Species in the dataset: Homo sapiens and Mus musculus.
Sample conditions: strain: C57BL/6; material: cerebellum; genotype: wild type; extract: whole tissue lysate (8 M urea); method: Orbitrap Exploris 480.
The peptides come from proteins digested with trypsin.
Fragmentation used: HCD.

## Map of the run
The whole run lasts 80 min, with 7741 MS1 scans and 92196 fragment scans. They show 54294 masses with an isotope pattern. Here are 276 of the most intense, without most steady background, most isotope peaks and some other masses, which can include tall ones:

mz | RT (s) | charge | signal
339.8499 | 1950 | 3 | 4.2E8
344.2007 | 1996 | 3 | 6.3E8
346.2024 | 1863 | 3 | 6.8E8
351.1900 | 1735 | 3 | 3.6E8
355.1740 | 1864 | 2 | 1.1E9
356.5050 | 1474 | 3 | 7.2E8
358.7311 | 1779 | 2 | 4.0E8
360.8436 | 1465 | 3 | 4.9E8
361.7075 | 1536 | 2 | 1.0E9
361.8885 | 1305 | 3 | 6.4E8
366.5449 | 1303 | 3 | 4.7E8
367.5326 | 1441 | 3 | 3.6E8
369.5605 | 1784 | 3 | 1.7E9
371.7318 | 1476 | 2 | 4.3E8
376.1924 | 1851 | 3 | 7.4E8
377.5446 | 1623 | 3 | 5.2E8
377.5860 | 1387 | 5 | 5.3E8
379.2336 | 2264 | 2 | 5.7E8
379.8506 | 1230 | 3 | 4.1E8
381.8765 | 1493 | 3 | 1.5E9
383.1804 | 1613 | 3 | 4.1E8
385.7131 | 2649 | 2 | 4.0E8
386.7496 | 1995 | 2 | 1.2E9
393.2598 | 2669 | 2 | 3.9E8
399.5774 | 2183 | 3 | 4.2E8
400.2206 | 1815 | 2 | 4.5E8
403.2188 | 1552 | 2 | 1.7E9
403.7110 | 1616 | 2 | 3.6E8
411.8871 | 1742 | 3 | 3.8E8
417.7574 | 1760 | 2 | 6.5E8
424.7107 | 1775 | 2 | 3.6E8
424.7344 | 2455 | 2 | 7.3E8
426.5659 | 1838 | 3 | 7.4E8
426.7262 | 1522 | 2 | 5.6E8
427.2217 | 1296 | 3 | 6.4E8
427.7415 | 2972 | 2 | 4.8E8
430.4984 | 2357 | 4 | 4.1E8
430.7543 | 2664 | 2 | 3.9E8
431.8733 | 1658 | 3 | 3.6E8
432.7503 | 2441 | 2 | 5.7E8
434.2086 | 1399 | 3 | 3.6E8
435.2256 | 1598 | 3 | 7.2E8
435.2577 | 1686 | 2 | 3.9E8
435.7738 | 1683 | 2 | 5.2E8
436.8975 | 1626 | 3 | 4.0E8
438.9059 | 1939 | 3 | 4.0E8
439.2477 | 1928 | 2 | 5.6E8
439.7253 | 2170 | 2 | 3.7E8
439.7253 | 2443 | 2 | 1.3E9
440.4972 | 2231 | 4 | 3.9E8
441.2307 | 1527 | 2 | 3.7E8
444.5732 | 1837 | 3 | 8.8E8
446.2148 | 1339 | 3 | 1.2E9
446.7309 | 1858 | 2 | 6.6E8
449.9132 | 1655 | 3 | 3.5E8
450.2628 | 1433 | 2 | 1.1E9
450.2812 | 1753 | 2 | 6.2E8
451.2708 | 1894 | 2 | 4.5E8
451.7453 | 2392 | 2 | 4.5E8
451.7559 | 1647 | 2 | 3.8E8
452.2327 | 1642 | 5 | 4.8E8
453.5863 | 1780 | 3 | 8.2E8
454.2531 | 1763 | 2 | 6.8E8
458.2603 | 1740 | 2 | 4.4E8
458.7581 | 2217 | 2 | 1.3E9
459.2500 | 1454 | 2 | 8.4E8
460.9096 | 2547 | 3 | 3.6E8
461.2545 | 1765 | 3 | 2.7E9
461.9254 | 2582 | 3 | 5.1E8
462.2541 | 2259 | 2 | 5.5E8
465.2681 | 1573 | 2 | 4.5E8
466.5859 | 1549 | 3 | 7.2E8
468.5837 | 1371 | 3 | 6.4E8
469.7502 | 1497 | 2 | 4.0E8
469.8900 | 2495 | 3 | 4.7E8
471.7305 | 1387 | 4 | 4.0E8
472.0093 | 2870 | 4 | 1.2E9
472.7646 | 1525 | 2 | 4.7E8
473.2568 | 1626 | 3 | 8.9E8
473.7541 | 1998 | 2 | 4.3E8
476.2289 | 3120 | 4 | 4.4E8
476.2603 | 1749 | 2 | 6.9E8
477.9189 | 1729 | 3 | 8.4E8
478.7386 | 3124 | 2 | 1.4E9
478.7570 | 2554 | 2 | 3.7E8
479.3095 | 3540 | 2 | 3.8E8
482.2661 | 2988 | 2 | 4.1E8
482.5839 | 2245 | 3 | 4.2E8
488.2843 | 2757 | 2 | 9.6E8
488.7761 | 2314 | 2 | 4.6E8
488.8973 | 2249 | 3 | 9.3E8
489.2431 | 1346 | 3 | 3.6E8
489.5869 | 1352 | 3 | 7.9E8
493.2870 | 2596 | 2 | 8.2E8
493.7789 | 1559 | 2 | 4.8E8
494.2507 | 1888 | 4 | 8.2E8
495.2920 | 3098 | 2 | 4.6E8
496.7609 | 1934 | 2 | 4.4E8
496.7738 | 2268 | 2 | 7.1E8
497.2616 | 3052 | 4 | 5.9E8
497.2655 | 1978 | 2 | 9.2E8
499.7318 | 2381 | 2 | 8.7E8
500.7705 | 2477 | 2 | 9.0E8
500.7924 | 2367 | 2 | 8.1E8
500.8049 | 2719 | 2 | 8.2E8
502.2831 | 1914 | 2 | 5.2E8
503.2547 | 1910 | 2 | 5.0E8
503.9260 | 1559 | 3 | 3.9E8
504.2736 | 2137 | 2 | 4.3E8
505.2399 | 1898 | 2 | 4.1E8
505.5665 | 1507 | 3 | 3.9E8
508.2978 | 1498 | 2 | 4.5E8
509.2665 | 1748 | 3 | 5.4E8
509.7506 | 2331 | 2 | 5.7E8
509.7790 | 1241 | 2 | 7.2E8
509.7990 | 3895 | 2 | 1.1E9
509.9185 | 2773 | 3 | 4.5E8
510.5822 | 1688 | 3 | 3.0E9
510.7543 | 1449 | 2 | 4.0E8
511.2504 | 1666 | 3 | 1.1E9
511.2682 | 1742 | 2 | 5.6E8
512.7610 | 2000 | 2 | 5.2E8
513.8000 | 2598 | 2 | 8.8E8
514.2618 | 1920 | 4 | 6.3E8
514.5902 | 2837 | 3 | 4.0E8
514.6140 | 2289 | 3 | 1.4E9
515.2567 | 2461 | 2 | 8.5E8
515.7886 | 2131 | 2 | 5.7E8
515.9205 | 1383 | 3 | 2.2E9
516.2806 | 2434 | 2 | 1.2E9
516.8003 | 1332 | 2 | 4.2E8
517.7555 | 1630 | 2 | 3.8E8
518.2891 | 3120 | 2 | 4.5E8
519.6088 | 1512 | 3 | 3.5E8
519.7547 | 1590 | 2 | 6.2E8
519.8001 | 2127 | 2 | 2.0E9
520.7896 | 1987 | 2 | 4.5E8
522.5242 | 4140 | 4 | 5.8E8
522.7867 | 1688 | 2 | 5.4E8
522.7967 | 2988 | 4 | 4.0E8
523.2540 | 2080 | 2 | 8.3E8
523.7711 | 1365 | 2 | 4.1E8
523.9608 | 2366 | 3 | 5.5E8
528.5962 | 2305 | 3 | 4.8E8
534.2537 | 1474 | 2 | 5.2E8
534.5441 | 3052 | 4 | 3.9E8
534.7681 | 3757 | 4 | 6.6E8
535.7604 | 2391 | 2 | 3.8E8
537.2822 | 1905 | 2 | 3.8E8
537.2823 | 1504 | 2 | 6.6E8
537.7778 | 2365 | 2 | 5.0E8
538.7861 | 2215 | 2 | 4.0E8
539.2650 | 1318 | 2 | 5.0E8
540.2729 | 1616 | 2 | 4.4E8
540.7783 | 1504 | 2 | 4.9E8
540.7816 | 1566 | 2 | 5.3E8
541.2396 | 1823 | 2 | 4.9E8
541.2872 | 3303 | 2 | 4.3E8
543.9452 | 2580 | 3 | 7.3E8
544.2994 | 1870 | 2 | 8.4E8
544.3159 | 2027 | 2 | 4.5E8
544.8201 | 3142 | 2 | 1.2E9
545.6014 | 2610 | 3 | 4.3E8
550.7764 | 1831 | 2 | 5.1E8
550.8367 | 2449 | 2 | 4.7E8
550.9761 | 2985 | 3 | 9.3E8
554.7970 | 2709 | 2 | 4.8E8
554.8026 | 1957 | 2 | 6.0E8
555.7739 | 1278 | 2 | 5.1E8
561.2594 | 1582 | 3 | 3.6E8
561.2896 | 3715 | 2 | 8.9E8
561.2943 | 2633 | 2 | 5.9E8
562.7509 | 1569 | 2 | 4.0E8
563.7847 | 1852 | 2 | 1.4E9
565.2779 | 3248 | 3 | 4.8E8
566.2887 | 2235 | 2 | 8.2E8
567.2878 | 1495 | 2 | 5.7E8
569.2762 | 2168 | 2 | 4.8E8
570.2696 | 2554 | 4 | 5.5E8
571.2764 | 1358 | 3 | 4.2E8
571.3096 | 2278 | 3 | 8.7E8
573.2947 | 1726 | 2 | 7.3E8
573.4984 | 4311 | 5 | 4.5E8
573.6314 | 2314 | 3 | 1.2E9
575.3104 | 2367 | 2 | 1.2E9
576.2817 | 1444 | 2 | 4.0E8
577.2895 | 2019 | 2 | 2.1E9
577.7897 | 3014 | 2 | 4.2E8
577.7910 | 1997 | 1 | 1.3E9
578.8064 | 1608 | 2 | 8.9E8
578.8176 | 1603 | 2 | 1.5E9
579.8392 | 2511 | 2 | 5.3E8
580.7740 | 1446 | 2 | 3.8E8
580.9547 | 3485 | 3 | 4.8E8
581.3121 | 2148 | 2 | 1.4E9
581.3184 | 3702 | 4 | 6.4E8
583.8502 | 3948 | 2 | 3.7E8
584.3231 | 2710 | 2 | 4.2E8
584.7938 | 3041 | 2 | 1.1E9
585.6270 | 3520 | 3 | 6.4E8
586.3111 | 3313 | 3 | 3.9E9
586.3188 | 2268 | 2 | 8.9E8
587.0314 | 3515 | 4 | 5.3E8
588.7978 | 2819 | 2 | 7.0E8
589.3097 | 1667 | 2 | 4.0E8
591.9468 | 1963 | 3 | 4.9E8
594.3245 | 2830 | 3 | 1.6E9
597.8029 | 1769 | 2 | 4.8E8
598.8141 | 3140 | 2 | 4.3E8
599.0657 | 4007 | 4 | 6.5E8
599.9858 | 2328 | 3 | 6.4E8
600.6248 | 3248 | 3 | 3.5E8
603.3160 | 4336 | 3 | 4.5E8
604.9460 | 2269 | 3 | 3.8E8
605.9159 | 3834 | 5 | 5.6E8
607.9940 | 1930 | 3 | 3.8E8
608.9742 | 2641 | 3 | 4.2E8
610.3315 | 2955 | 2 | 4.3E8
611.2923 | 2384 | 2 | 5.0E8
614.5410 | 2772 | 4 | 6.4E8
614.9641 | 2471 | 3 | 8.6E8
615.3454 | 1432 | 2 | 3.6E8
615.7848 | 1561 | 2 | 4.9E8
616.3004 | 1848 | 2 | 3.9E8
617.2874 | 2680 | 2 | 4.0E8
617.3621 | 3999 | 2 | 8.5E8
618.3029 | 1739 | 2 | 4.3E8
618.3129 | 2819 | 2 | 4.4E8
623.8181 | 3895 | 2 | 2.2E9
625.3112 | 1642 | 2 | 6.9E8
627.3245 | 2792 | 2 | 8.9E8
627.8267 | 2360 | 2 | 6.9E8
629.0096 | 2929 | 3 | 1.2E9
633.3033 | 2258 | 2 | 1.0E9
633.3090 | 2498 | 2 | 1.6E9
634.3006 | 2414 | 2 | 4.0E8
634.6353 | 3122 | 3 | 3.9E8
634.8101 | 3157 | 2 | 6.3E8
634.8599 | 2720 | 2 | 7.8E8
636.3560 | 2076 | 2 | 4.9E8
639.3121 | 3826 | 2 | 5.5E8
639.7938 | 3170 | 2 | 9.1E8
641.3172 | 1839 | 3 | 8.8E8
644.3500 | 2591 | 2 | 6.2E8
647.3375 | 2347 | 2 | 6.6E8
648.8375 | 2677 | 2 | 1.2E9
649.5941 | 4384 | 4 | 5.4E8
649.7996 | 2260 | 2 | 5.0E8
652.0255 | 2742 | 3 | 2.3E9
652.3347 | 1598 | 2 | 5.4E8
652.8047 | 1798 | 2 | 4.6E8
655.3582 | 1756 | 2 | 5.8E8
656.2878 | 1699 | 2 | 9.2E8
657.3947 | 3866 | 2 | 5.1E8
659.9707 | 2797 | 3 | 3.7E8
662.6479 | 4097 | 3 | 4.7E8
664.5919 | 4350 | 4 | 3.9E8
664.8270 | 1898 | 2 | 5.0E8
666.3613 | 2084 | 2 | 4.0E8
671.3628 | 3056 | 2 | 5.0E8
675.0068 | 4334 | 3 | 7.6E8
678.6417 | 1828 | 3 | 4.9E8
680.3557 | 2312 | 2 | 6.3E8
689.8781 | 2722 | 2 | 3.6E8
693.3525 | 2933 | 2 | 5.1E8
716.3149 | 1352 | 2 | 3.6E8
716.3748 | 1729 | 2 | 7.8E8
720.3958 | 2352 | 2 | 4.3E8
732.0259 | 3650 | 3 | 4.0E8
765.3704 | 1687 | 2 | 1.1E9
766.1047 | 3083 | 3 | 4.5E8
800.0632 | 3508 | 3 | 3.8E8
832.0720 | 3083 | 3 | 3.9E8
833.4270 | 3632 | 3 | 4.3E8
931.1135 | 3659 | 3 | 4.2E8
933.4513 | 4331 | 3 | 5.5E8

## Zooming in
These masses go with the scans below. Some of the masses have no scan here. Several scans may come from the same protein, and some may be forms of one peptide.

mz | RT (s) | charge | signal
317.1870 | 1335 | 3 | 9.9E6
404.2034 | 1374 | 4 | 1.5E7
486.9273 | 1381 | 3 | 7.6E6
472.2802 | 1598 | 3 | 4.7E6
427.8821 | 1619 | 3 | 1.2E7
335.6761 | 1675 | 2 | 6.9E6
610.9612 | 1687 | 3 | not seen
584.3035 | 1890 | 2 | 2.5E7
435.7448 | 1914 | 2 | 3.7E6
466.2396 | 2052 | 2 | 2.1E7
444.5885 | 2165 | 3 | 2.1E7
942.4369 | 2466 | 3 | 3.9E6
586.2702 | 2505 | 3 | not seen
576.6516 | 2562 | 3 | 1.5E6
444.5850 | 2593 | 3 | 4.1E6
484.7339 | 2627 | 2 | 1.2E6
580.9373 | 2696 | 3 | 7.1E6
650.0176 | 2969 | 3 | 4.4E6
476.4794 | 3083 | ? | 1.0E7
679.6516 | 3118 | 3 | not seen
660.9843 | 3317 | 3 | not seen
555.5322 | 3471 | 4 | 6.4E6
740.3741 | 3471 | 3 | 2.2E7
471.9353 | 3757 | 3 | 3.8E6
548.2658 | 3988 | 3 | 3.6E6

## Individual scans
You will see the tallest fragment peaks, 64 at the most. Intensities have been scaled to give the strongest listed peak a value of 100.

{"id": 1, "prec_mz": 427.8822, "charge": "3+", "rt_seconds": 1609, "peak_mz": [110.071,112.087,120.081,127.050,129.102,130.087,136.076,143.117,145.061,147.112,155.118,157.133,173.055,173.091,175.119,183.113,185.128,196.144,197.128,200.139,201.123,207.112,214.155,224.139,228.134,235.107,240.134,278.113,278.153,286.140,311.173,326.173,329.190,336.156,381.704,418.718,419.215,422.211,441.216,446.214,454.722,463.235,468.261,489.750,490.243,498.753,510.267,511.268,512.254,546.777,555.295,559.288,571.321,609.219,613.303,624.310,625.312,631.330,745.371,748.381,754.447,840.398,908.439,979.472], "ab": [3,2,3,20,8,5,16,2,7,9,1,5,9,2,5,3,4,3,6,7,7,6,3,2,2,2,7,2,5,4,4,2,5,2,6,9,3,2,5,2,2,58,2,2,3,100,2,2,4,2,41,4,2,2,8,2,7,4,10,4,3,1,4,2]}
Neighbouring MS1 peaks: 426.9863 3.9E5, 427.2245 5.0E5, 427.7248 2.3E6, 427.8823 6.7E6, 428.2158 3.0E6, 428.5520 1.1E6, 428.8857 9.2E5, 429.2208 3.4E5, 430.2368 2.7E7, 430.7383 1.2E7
Top candidate: GDLAYNYRGPR (prob. 0.99)
Fragment annotation: 498.753: y8^2, 463.235: y7^2, 555.295: y9^2, 136.076: imm. Y, 745.371: y6-NH3, 173.055: b2, 145.061: a2, 381.704: y6^2, 207.112: int. AY-CO, 157.133: int. LA-CO, 329.190: y3, 175.119: y1, 286.140: b3, 908.439: y7-NH3, 631.330: y5-NH3, 185.128: int. LA, 490.243: y8-NH3^2, 454.722: y7-NH3^2, 979.472: y8-NH3, 422.211: precursor-NH3^3, 235.107: int. AY, 278.113: int. YN, 112.087: imm. R-NH3, 546.777: y9-NH3^2

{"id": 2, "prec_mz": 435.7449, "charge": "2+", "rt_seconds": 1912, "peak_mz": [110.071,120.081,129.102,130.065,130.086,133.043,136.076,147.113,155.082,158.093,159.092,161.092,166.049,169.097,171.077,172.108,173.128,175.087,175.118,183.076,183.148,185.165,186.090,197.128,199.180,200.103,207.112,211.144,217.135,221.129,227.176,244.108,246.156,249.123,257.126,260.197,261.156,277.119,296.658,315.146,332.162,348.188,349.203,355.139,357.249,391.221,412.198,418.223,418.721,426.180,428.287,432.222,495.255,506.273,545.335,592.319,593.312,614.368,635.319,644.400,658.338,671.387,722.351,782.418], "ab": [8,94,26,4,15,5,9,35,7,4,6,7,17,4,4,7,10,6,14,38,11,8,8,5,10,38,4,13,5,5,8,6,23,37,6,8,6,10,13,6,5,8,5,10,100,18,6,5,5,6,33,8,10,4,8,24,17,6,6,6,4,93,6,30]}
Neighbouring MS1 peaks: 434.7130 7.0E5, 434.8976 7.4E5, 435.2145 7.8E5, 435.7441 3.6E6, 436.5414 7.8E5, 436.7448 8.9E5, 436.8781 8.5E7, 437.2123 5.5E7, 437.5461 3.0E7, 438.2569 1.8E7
Top candidate: AQGWAPLK (prob. 0.99)
Fragment annotation: 357.249: y3, 671.387: y6, 200.103: b2, 183.076: b2-NH3, 147.113: y1, 428.287: y4, 782.418: y7-NH3, 129.102: y1-H2O, 130.086: y1-NH3, 211.144: int. PL, 183.148: int. PL-CO, 260.197: y2, 172.108: a2, 257.126: b3, 244.108: int. GW, 159.092: imm. W, 614.368: y5, 426.180: b4-NH3, 315.146: int. GWA, 412.198: int. GWAP, 169.097: int. AP

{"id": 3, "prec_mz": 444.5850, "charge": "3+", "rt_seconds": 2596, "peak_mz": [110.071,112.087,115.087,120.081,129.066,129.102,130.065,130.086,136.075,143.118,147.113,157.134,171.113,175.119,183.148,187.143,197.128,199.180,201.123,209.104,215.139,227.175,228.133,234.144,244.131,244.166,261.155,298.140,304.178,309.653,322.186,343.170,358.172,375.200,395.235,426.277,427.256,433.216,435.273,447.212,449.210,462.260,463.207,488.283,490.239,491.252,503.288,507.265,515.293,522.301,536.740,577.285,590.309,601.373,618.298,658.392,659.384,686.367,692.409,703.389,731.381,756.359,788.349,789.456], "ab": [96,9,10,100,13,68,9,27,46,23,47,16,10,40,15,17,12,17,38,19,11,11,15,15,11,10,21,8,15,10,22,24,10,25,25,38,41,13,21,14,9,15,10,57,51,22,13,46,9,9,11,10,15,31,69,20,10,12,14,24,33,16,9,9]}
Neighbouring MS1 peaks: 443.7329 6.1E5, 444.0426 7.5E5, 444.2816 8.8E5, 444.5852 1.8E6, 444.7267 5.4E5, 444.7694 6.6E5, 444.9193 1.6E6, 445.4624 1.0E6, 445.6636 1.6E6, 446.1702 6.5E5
Top candidate: REGFQLLLNNK (prob. 0.99)
Fragment annotation: 120.081: imm. F, 618.298: b5, 129.102: y1-H2O, 488.283: y4, 490.239: b4, 147.113: y1, 731.381: b6, 601.373: y5, 130.086: y1-NH3, 375.200: y3, 703.389: a6, 343.170: b3, 261.155: y2, 244.131: y2-NH3, 309.653: b5^2, 358.172: y3-NH3, 112.087: imm. R-NH3, 515.293: y9-NH3^2

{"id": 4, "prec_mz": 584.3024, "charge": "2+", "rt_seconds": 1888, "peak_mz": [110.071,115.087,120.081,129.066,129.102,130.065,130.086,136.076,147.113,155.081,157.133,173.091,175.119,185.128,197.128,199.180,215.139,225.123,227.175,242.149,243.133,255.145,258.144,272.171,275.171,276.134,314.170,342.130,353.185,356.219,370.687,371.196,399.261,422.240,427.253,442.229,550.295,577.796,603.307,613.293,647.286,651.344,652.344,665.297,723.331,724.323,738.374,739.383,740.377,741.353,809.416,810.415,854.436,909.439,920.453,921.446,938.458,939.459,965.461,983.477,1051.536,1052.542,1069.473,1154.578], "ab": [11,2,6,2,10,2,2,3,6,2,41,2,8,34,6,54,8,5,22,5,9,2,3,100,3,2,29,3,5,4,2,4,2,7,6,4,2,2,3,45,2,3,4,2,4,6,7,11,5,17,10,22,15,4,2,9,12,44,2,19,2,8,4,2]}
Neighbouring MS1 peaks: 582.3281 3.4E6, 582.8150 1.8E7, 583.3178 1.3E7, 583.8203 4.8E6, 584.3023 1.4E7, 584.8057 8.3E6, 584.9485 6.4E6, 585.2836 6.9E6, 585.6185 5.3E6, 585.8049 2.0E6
Top candidate: AIELQPEDPR (prob. 0.99)
Fragment annotation: 272.171: y2, 613.293: y5, 157.133: a2, 185.128: b2, 314.170: b3, 983.477: y8, 741.353: y6, 854.436: y7, 243.133: int. IE, 215.139: int. IE-CO, 175.119: y1, 427.253: b4, 724.323: y6-NH3, 242.149: int. LQ, 225.123: int. IE-H2O, 342.130: int. PED, 399.261: a4, 965.461: y8-H2O, 255.145: y2-NH3
Probable second peptide in the scan: LLEASTQFQK, 2+, precursor 582.82. Ions: 147.113: y1, 227.175: b2, 275.171: y2, 356.219: b3, 422.240: y3, 550.295: y4, 651.344: y5, 738.374: y6, 809.416: y7, 938.458: y8, 1051.536: y9

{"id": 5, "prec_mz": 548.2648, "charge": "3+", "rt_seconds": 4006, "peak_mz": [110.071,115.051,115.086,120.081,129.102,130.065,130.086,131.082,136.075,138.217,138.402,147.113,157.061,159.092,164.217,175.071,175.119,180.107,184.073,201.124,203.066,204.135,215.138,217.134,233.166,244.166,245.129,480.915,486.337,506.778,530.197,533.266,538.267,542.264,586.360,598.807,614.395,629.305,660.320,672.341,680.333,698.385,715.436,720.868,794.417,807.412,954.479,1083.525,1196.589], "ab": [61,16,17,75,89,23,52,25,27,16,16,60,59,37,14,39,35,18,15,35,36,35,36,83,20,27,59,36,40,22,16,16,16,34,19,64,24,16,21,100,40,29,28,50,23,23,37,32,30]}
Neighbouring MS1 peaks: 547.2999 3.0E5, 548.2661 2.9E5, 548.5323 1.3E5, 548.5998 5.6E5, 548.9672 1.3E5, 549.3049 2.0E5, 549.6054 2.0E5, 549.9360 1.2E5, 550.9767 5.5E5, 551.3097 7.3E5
Top candidate: SDPFLEFFRQGDGK (prob. 0.99)
Fragment annotation: 672.341: y11^2, 129.102: y1-H2O, 120.081: imm. F, 598.807: y10^2, 147.113: y1, 130.086: y1-NH3, 720.868: y12^2, 175.071: a2, 954.479: y8, 480.915: y12^3, 203.066: b2, 204.135: y2, 542.264: y9^2, 1083.525: y9, 807.412: y7

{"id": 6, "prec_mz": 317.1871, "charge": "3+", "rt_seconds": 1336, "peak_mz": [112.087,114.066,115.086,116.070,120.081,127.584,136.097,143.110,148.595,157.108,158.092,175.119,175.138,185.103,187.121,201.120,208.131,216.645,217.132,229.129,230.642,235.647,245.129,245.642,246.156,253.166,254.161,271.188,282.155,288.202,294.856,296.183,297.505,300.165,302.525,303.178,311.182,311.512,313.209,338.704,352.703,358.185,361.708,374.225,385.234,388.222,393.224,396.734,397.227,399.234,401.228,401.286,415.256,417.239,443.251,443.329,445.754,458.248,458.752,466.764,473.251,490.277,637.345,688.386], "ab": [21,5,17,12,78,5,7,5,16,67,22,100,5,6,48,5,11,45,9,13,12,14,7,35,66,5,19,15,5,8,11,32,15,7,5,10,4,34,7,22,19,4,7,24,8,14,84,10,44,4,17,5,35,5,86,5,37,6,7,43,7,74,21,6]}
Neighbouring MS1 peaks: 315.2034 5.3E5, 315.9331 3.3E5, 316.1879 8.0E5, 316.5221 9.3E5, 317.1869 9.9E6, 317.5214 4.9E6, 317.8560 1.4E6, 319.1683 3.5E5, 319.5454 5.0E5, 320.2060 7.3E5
Top candidate: RRFPFAR (prob. 0.99)
Fragment annotation: 175.119: y1, 443.251: b3-NH3, 393.224: y3, 120.081: imm. F, 490.277: y4, 157.108: b2^2, 246.156: y2, 397.227: y6^2, 245.642: y4^2, 311.512: precursor-NH3^3, 296.183: b2-NH3, 158.092: y1-NH3, 112.087: imm. R-NH3, 637.345: y5, 352.703: b5^2, 401.228: int. RFP, 148.595: b2-NH3^2, 388.222: b6^2, 229.129: y2-NH3, 230.642: b3^2, 217.132: int. FP-CO, 313.209: b2, 473.251: y4-NH3, 245.129: int. FP, 311.182: precursor-H2O^3

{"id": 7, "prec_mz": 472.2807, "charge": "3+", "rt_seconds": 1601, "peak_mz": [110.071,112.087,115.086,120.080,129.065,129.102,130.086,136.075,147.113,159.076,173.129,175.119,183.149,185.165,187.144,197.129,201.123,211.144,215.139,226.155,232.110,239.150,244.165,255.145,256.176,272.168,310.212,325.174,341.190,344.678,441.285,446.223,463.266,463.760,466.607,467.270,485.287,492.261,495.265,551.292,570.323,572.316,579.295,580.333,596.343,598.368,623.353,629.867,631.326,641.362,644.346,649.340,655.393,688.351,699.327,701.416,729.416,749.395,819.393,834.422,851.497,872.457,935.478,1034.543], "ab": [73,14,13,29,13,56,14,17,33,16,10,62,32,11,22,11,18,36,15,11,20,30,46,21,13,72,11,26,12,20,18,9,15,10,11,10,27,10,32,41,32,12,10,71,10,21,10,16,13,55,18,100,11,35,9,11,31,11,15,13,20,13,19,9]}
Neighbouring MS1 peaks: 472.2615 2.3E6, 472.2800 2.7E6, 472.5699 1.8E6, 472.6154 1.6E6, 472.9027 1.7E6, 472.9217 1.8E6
Top candidate: VRPYQVELVRR (prob. 0.90)
Fragment annotation: 580.333: y9^2, 175.119: y1, 239.150: b2-NH3, 120.080: b2-NH3^2, 644.346: b5, 136.075: imm. Y, 112.087: imm. R-NH3, 872.457: b7, 256.176: b2, 655.393: y5-NH3, 466.607: precursor-NH3^3
Probable second peptide in the scan: KAGLAEAPLVTGQPGPGHGK, 4+, precursor 472.01. Ions: 147.113: y1, 341.190: y3, 495.265: y5, 570.323: b6, 641.362: b7, 649.340: y7, 834.422: y9, 851.497: b9

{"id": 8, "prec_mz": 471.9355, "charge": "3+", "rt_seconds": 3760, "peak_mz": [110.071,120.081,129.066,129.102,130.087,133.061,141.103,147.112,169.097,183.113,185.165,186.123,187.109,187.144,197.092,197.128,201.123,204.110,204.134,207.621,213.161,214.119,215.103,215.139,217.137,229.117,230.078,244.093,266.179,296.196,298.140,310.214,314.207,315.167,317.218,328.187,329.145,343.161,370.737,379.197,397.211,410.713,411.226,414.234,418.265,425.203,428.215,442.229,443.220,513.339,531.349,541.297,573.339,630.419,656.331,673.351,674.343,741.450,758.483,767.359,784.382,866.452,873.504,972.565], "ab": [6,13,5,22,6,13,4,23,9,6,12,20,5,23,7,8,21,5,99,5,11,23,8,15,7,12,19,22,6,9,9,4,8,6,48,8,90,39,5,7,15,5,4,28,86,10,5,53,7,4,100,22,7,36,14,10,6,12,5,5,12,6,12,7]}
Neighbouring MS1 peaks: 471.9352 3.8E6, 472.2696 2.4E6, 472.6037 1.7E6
Top candidate: VNDIVDQVITIGK (prob. 0.99)
Fragment annotation: 531.349: y5, 204.134: y2, 329.145: b3, 418.265: y4, 442.229: b4, 317.218: y3, 343.161: int. NDI, 630.419: y6, 414.234: a4, 187.144: int. IT-CO, 214.119: b2, 147.112: y1, 129.102: y1-H2O, 541.297: b5, 244.093: int. DQ, 201.123: y4-NH3^2, 186.123: a2, 230.078: int. ND, 215.139: int. IT, 656.331: b6, 873.504: y8, 741.450: y7-NH3, 185.165: int. IV-CO, 229.117: int. DI, 784.382: b7, 213.161: int. IV, 425.203: b4-NH3, 296.196: int. VIT-H2O, 215.103: int. VD, 197.128: int. IT-H2O, 328.187: int. DIV, 314.207: int. VIT, 972.565: y9, 197.092: b2-NH3, 130.087: y1-NH3, 266.179: y5^2, 187.109: y2-NH3, 758.483: y7, 767.359: b7-NH3, 370.737: y7-H2O^2, 513.339: y5-H2O

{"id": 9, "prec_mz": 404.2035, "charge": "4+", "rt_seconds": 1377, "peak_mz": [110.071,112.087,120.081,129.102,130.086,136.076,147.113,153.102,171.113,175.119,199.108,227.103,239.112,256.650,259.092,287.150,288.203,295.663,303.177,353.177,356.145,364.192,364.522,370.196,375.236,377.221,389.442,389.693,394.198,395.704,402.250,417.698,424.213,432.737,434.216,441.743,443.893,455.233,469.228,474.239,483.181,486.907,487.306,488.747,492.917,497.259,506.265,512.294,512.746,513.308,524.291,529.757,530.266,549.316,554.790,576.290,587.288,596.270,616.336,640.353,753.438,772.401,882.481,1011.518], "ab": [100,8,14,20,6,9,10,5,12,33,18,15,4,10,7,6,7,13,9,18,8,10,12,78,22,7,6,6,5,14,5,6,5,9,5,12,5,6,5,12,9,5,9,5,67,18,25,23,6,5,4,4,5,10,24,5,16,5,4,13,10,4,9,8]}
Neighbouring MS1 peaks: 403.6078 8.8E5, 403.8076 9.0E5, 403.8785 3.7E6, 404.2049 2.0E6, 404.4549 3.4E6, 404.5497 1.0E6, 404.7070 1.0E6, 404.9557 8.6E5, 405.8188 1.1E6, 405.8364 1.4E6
Top candidate: HFRPELEDRMQR (prob. 0.99)
Fragment annotation: 110.071: imm. H, 492.917: y11^3, 175.119: y1, 353.177: y5^2, 587.288: y9^2, 120.081: imm. F, 295.663: y4^2, 474.239: y7^2, 303.177: y2, 112.087: imm. R-NH3, 512.746: b8^2, 455.233: b7^2, 287.150: y4-NH3^2, 417.698: y6^2, 424.213: b3-NH3, 469.228: int. PELE, 434.216: y3, 443.893: y10^3, 394.198: b9^3, 529.757: y8-H2O^2

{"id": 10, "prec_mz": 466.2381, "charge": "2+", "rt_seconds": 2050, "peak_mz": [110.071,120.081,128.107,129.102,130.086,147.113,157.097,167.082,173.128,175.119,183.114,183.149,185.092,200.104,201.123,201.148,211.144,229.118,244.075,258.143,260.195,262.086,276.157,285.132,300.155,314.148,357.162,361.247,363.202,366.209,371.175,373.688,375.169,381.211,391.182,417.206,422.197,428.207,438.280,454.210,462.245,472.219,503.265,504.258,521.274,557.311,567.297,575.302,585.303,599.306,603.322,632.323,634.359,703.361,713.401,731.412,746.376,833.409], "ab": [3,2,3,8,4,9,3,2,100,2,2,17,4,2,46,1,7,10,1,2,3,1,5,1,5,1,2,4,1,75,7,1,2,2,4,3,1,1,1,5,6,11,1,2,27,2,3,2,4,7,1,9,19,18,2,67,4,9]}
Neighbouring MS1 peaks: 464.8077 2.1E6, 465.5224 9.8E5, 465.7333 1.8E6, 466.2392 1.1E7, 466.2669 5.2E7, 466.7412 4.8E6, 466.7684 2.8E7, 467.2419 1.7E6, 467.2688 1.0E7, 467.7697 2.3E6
Top candidate: DLAGALDEK (prob. 0.99)
Fragment annotation: 201.123: a2, 703.361: y7, 229.118: b2, 147.113: y1, 632.323: y6, 129.102: y1-H2O, 300.155: b3, 276.157: y2, 130.086: y1-NH3, 391.182: y3, 200.104: int. AGA, 258.143: y2-H2O, 575.302: y5

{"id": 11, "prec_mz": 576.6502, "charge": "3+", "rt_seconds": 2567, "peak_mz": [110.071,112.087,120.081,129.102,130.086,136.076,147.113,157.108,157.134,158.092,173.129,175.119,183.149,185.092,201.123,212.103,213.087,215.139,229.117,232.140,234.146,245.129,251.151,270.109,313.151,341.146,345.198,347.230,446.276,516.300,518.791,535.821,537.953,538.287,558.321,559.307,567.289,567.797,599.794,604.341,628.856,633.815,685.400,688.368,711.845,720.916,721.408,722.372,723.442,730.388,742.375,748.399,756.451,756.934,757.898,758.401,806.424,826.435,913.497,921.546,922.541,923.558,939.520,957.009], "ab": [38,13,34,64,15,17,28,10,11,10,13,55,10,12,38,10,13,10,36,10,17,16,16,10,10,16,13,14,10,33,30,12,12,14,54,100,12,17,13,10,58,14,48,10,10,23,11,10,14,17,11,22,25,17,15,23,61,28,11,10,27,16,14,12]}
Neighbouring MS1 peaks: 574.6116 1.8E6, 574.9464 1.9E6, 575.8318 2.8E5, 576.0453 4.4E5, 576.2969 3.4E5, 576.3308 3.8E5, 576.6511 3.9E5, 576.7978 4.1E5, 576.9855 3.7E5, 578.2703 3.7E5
Top candidate: ESAALADRLIQGQVTR (prob. 0.90)
Fragment annotation: 628.856: y11^2, 175.119: y1, 685.400: y12^2, 720.916: y13^2, 341.146: b4-H2O, 112.087: imm. R-NH3, 535.821: y9^2, 158.092: y1-NH3, 270.109: b3-H2O, 157.108: y1-H2O, 688.368: y6

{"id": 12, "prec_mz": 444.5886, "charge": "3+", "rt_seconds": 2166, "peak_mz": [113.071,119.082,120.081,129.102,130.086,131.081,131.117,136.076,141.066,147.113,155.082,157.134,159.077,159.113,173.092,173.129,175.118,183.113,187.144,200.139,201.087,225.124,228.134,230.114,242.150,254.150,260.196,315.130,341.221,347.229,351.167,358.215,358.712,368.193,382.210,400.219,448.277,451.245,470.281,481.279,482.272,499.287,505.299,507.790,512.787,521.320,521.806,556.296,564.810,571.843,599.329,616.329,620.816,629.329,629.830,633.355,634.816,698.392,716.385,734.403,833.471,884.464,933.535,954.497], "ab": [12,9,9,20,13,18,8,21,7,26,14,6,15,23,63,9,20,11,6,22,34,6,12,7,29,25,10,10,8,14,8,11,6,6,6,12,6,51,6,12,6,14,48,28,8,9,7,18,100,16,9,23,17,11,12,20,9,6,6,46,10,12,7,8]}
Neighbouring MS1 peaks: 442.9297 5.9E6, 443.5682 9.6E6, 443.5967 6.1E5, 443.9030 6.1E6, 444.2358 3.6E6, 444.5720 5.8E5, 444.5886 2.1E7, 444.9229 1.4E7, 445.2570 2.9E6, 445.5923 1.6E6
Top candidate: GTIQVVTQGTSLK (prob. 0.99)
Fragment annotation: 505.299: y5, 734.403: y7, 147.113: y1, 254.150: b3-H2O, 616.329: y6-NH3, 129.102: y1-H2O, 633.355: y6, 131.081: a2, 159.077: b2, 347.229: y3, 499.287: b5, 130.086: y1-NH3, 481.279: b5-H2O, 400.219: b4, 260.196: y2, 833.471: y8, 341.221: int. IQV, 141.066: b2-H2O, 448.277: y4, 382.210: b4-H2O

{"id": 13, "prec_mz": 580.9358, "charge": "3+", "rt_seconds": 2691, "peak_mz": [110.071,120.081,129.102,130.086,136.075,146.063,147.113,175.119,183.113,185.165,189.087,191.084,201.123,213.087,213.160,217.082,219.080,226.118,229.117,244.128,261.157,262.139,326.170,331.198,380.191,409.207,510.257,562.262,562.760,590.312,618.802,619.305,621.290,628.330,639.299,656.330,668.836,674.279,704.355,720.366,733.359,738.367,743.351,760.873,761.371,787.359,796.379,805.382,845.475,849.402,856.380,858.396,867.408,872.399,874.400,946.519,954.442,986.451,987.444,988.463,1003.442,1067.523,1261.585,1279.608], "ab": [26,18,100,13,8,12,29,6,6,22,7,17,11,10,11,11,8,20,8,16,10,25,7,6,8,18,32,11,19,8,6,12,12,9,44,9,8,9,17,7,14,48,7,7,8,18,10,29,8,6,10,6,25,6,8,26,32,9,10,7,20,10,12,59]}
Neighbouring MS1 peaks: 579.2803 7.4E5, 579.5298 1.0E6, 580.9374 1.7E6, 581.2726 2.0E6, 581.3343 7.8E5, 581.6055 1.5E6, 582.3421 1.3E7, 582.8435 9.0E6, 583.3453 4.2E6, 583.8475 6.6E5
Top candidate: MSDKPDLSEVETFDK (prob. 0.99)
Fragment annotation: 129.102: y1-H2O, 1279.608: y11, 738.367: y6, 639.299: y5, 510.257: y4, 954.442: y8, 147.113: y1, 805.382: y14^2, 867.408: y7, 262.139: y2, 1003.442: b9, 120.081: imm. F, 787.359: b7, 409.207: y3, 191.084: a2, 704.355: y12^2, 244.128: y2-H2O, 130.086: y1-NH3, 621.290: y5-H2O, 1261.585: y11-H2O, 201.123: int. LS, 217.082: int. SE, 796.379: y14-H2O^2, 213.087: int. PD, 856.380: b8-H2O, 1067.523: y9, 674.279: b6, 229.117: int. DL, 219.080: b2, 874.400: b8, 326.170: int. PDL, 189.087: int. SE-CO, 849.402: y7-H2O, 183.113: int. LS-H2O

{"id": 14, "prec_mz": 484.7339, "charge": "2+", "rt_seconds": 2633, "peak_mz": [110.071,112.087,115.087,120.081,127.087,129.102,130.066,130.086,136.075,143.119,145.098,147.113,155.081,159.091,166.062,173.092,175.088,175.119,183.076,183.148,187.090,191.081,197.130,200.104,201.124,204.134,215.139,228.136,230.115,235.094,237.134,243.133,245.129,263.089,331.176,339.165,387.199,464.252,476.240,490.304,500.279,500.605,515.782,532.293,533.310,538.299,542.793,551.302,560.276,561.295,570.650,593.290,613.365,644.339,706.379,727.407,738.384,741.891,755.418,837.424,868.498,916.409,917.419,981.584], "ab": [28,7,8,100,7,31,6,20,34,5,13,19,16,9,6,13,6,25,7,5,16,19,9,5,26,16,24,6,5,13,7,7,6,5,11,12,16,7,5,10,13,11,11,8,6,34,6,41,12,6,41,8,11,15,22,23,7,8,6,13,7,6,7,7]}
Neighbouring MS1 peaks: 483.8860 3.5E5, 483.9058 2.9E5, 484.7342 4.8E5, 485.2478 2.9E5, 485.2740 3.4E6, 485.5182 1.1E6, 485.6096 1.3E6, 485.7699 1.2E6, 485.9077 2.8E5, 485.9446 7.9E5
Top candidate: MMLESVMK (prob. 0.90)
Fragment annotation: 129.102: y1-H2O, 706.379: y6, 130.086: y1-NH3, 147.113: y1, 235.094: a2, 837.424: y7, 593.290: y5, 464.252: y4, 263.089: b2

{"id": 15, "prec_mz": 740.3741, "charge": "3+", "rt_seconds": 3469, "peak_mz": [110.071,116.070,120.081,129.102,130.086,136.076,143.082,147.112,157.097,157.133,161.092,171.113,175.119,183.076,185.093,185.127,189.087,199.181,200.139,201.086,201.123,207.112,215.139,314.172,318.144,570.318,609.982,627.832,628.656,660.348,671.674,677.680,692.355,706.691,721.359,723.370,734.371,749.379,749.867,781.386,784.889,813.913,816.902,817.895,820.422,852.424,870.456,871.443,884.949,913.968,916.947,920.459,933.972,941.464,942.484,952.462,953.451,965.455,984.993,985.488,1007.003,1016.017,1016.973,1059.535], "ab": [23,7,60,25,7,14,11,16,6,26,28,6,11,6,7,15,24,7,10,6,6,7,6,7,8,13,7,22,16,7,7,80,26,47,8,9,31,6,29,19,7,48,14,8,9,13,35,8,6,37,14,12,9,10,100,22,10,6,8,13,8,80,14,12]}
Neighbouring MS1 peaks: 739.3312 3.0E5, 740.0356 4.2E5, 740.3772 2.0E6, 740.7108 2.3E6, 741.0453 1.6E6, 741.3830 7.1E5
Top candidate: TSFGSLKDEDRIFTNLYGR (prob. 0.99)
Fragment annotation: 942.484: y16^2, 1016.017: y17^2, 677.680: y17^3, 120.081: imm. F, 813.913: y13^2, 706.691: y18^3, 913.968: y15^2, 870.456: y7, 734.371: precursor-H2O^3, 749.867: y12^2, 161.092: a2, 692.355: y11^2, 189.087: b2, 627.832: y10^2, 628.656: y16^3, 136.076: imm. Y, 985.488: b17-H2O^2, 570.318: y9^2, 1059.535: y18^2, 175.119: y1, 933.972: y16-NH3^2, 723.370: y6, 1007.003: y17-H2O^2, 318.144: b3-H2O, 201.123: int. SL, 965.455: b9

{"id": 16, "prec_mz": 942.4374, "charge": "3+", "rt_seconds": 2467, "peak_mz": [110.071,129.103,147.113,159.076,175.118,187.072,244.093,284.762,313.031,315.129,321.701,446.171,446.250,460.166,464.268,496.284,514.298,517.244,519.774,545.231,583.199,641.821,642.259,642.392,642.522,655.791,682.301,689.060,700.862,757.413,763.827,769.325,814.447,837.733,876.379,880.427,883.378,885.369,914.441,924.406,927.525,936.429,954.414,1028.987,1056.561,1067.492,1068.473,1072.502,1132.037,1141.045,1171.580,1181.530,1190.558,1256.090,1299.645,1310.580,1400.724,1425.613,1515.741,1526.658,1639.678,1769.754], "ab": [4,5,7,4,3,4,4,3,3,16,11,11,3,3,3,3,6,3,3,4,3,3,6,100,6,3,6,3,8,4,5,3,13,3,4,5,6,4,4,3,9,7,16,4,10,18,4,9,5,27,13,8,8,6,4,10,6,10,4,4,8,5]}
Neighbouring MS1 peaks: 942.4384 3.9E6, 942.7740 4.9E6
Top candidate: DAQMVHSNALNEDTQDELGDPRLEK (prob. 0.99)
Fragment annotation: 642.392: y5, 1141.045: y20^2, 1067.492: b10, 315.129: b3, 954.414: b9, 814.447: y7, 1171.580: y10, 321.701: y5^2, 446.171: b4, 1425.613: b13, 1310.580: b12, 1056.561: y9, 1072.502: y19^2, 927.525: y8, 1181.530: b11, 700.862: y12^2, 1190.558: y21^2, 147.113: y1, 936.429: precursor-H2O^3, 883.378: b8, 1256.090: y22^2, 682.301: b6, 1400.724: y12, 763.827: b14^2, 129.103: y1-H2O, 1132.037: y20-H2O^2, 1769.754: b16, 244.093: int. NE, 1526.658: b14, 876.379: b16-H2O^2, 1299.645: y11, 187.072: b2, 885.369: b16^2, 1515.741: y13, 757.413: y6, 545.231: b5, 159.076: a2, 110.071: imm. H, 1028.987: y18^2, 837.733: y22^3, 769.325: b7, 464.268: y8^2, 517.244: a5, 496.284: int. PRLE, 519.774: y9-H2O^2, 655.791: b12^2, 460.166: int. NEDT, 641.821: y11-NH3^2

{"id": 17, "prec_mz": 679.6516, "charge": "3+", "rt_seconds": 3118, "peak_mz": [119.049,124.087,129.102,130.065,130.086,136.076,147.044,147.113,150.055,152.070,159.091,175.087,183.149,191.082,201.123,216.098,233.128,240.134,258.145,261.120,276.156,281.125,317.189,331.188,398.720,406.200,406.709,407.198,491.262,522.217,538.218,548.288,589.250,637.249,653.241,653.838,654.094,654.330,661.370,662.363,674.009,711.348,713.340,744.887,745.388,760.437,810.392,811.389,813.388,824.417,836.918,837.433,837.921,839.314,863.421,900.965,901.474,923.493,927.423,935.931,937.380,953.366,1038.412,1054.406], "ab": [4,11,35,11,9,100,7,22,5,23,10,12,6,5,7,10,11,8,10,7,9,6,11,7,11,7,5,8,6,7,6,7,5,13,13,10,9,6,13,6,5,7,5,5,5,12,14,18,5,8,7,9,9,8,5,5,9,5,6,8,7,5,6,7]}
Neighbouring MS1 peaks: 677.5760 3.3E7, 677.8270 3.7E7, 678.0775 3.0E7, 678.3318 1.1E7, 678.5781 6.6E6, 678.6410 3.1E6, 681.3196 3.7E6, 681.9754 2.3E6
Top candidate: [Acetyl]-M[Oxidation]DIEAYFERIGYQSTR (prob. 0.45) or SDSKFAYTGTEM[Oxidation]RTVAEK (prob. 0.15) or other (prob. 0.40)
Fragment annotation under the best match: 136.076: imm. Y, 810.392: y13^2, 824.417: y7, 711.348: y6, 654.330: y5, 491.262: y4

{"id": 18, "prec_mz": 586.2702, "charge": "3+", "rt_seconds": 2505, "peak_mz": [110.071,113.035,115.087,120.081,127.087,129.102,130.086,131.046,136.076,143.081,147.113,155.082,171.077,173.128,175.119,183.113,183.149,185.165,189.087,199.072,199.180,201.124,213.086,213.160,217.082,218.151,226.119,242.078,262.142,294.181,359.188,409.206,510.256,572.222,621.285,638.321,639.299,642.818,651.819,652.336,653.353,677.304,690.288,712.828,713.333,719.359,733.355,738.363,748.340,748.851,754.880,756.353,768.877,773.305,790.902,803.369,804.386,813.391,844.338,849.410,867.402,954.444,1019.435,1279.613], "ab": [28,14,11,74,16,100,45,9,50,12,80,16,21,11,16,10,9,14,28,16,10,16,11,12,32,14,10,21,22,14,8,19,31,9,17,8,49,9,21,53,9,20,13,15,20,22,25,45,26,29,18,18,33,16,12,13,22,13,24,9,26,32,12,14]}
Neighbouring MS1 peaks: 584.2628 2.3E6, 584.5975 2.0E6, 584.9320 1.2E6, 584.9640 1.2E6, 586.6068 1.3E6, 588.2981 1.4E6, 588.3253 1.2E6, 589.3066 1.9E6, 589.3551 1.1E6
Against scan 13, this peptide measures about 16.00 Da heavier. Recurring here: scan 13's y2, y3, y4, y5, y6, y7, y8 and y11. Shifted by that mass: scan 13's b6 to 690.288, b7 to 803.369, b9 to 1019.435.
Top candidate: M[Oxidation]SDKPDLSEVETFDK (prob. 0.99)
Fragment annotation: 129.102: y1-H2O, 147.113: y1, 120.081: imm. F, 639.299: y5, 738.363: y6, 130.086: y1-NH3, 954.444: y8, 510.256: y4, 748.340: b13^2, 867.402: y7, 262.142: y2, 171.077: b2-CH4SO, 409.206: y3, 621.285: y5-H2O, 1279.613: y11, 690.288: b6, 803.369: b7, 1019.435: b9, 849.410: y7-H2O

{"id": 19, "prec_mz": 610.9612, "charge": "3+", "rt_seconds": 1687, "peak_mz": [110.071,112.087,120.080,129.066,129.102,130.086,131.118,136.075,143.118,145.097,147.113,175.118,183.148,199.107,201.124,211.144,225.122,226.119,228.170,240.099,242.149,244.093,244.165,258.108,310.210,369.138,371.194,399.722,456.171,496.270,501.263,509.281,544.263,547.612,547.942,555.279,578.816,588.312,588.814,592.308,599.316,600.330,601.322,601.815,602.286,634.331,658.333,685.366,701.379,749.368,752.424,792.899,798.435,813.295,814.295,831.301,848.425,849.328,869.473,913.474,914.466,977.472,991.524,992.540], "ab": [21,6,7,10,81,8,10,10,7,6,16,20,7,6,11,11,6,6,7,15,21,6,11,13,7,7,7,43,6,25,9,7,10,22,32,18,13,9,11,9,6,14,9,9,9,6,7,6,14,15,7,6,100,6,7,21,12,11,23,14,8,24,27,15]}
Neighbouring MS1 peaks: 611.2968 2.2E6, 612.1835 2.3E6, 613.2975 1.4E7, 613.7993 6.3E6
Top candidate: EQESSSGGSLAPTVQEPK (prob. 0.99)
Fragment annotation: 798.435: y7, 129.102: y1-H2O, 399.722: y7^2, 869.473: y8, 831.301: b9-H2O, 555.279: int. PTVQE, 147.113: y1, 240.099: b2-H2O, 600.330: y5, 701.379: y6, 258.108: b2, 244.165: y2, 849.328: b9, 501.263: y4, 130.086: y1-NH3, 369.138: b3-H2O, 456.171: b4-H2O
Probable second peptide in the scan: IQEVDAQM[Oxidation]LR, 2+, precursor 609.81. Ions: 175.118: y1, 242.149: b2, 371.194: b3, 634.331: y5, 848.425: y7, 977.472: y8

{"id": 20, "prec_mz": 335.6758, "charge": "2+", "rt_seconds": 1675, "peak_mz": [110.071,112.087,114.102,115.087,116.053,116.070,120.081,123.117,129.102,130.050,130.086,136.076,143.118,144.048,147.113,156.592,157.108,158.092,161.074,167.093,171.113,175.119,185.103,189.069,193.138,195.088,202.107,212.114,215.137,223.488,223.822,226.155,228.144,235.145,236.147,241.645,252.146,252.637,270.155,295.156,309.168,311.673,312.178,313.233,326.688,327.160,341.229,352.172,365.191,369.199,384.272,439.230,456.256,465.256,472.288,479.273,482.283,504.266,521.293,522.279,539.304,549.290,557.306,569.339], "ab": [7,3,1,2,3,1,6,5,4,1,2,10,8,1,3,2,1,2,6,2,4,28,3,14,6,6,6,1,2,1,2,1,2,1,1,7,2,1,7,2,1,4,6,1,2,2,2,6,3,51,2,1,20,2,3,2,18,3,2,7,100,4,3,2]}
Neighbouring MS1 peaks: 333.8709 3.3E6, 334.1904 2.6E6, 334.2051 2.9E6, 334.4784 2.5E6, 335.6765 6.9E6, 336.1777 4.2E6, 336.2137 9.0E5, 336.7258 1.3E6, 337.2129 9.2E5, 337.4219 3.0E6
Top candidate: none found

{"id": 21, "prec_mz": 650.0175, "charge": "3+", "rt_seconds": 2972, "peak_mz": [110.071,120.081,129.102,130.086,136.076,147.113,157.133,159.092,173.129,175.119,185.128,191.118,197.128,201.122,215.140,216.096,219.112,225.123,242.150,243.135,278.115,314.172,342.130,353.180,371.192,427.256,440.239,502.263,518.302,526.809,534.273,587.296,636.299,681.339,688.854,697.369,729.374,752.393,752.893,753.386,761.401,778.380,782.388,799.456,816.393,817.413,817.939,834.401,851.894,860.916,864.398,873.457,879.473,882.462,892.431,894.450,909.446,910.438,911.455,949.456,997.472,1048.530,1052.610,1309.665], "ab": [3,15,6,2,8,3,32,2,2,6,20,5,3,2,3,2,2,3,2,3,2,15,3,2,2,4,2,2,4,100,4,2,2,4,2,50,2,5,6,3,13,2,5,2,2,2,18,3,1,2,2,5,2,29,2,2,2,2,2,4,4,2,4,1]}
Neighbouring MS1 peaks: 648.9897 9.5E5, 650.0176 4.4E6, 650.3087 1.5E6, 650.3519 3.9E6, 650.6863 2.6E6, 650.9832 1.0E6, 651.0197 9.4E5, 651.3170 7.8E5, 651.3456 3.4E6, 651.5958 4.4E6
Against scan 4, the neutral mass is about 780.44 Da heavier. Recurring here: that scan's b2, b3, b4 and y1. Shifted by that mass: that scan's y2 to 1052.610 (y9 here).
Top candidate: AIELQPEDPRGHFLLGR (prob. 0.90)
Fragment annotation: 526.809: y9^2, 697.369: y12^2, 157.133: a2, 882.462: y15^2, 185.128: b2, 817.939: y14^2, 120.081: imm. F, 314.172: b3, 761.401: y13^2, 752.893: y13-H2O^2+i, 175.119: y1, 752.393: y13-H2O^2, 873.457: y15-H2O^2, 1052.610: y9, 427.256: b4, 215.140: int. IE-CO, 110.071: imm. H, 342.130: int. PED, 243.135: int. IE, 225.123: int. IE-H2O, 371.192: int. ELQ, 242.150: int. LQ, 353.180: int. ELQ-H2O, 799.456: y7, 688.854: y12-NH3^2

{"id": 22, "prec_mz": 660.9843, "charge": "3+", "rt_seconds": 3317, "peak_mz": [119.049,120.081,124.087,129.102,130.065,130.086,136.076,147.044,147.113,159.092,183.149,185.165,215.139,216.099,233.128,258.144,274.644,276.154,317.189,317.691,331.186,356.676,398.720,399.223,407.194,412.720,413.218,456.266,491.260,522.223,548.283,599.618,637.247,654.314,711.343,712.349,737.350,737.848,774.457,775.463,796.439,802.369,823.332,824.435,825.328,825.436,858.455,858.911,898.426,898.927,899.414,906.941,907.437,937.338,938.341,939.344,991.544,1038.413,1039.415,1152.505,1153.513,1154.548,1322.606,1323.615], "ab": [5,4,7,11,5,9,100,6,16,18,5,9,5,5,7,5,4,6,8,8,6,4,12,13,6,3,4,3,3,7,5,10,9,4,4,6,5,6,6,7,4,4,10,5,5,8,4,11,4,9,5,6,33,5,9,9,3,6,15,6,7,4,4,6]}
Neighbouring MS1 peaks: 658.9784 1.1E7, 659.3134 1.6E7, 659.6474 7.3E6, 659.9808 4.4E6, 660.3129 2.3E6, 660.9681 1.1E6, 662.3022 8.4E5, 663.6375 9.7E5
Top candidate: MDIEAYFERIGYQSTR picked at isotope +2 (prob. 0.50) or other (prob. 0.50)
Fragment annotation: 136.076: imm. Y, 825.436: y7+i, 712.349: y6+i, 737.848: y12-NH3^2+i, 824.435: y7, 737.350: y12-NH3^2, 654.314: y5, 120.081: imm. F, 413.218: y7^2+i, 711.343: y6, 491.260: y4, 412.720: y7^2

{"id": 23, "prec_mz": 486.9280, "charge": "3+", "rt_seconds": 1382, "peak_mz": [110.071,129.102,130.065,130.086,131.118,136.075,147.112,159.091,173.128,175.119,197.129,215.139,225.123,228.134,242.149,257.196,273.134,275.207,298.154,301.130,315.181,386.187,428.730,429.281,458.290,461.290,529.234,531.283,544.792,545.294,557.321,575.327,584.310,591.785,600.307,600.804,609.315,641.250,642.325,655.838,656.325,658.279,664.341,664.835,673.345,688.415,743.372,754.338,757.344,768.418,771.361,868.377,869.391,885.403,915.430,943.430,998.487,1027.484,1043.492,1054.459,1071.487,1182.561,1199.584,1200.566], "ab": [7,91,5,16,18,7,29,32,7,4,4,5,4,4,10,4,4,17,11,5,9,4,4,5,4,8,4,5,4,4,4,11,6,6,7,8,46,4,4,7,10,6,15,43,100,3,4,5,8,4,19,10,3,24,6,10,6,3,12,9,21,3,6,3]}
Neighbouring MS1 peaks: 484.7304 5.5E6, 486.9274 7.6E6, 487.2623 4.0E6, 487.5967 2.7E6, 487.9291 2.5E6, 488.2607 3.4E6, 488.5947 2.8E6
Top candidate: IQERDELNWKK (prob. 0.99)
Fragment annotation: 673.345: y10^2, 129.102: y1-H2O, 609.315: y9^2, 664.835: y10-NH3^2, 159.091: imm. W, 147.112: y1, 771.361: b6, 275.207: y2, 130.086: y1-NH3, 664.341: y10-H2O^2, 575.327: y4, 242.149: b2, 315.181: int. WK, 600.804: y9-NH3^2, 461.290: y3, 600.307: y9-H2O^2, 998.487: b8, 301.130: int. NW, 754.338: b6-NH3, 273.134: int. NW-CO, 386.187: b6^2, 228.134: int. LN, 642.325: b5, 545.294: y8^2+i, 225.123: b2-NH3, 529.234: int. QERD, 544.792: y8^2, 257.196: y2-H2O, 557.321: y4-H2O, 688.415: y5

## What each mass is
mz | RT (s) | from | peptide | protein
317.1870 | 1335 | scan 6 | RRFPFAR | Rmdn3
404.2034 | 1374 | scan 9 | HFRPELEDRMQR | Ndufv1
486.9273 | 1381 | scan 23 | IQERDELNWKK | Lrpap1
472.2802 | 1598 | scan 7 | VRPYQVELVRR | Elp3
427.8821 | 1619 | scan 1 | GDLAYNYRGPR | Tmx3
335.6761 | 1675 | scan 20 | unlabelled | -
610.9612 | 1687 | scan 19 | EQESSSGGSLAPTVQEPK | Tmx3
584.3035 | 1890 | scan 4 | AIELQPEDPR | Rmdn3
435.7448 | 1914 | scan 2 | AQGWAPLK | Cpne1
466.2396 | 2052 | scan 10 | DLAGALDEK | Arl8a
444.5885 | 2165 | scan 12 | GTIQVVTQGTSLK | Phgdh
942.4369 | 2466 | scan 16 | DAQMVHSNALNEDTQDELGDPRLEK | Lrpap1
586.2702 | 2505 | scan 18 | M[Oxidation]SDKPDLSEVETFDK | Tmsb15l
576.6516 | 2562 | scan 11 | ESAALADRLIQGQVTR | Evi5l
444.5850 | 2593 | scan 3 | REGFQLLLNNK | Rmdn3
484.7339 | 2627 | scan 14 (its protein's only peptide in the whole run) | MMLESVMK | Hmgcll1 (rests on one peptide)
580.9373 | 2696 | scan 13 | MSDKPDLSEVETFDK | Tmsb15l
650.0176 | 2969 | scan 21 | AIELQPEDPRGHFLLGR | Rmdn3
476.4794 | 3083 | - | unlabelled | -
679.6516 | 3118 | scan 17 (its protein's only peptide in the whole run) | [Acetyl]-M[Oxidation]DIEAYFERIGYQSTR (only a guess) | Nat2, if the peptide is right (rests on one peptide)
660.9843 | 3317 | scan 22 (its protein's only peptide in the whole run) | MDIEAYFERIGYQSTR picked at isotope +2 (uncertain) | Nat2, if the peptide is right (rests on one peptide)
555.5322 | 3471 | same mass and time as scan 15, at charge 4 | TSFGSLKDEDRIFTNLYGR | Ndufv1
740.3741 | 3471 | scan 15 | TSFGSLKDEDRIFTNLYGR | Ndufv1
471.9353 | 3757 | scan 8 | VNDIVDQVITIGK | Gria2
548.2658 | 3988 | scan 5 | SDPFLEFFRQGDGK | Cpne1

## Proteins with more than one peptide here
- Scans 1 and 19: 2 peptides of Protein disulfide-isomerase TMX3 (Tmx3, Q8BXZ1). These scans cover residues 110-120 and 431-448 of its 456 residues.
- Scans 2 and 5: 2 peptides of Copine-1 (Cpne1, Q8C166). These scans cover residues 157-170 and 514-521 of its 536 residues.
- Scans 3, 4, 6 and 21: 4 peptides of Regulator of microtubule dynamics protein 3 (Rmdn3, Q3UJU9). These scans cover residues 140-146, 258-268 and 356-372 of its 470 residues.
- Scans 9 and 15: 2 peptides of NADH dehydrogenase [ubiquinone] flavoprotein 1, mitochondrial (Ndufv1, Q91YT0). These scans cover residues 30-48 and 441-452 of its 464 residues.
- Scans 16 and 23: 2 peptides of Alpha-2-macroglobulin receptor-associated protein (Lrpap1, P55302). These scans cover residues 88-98 and 132-156 of its 360 residues.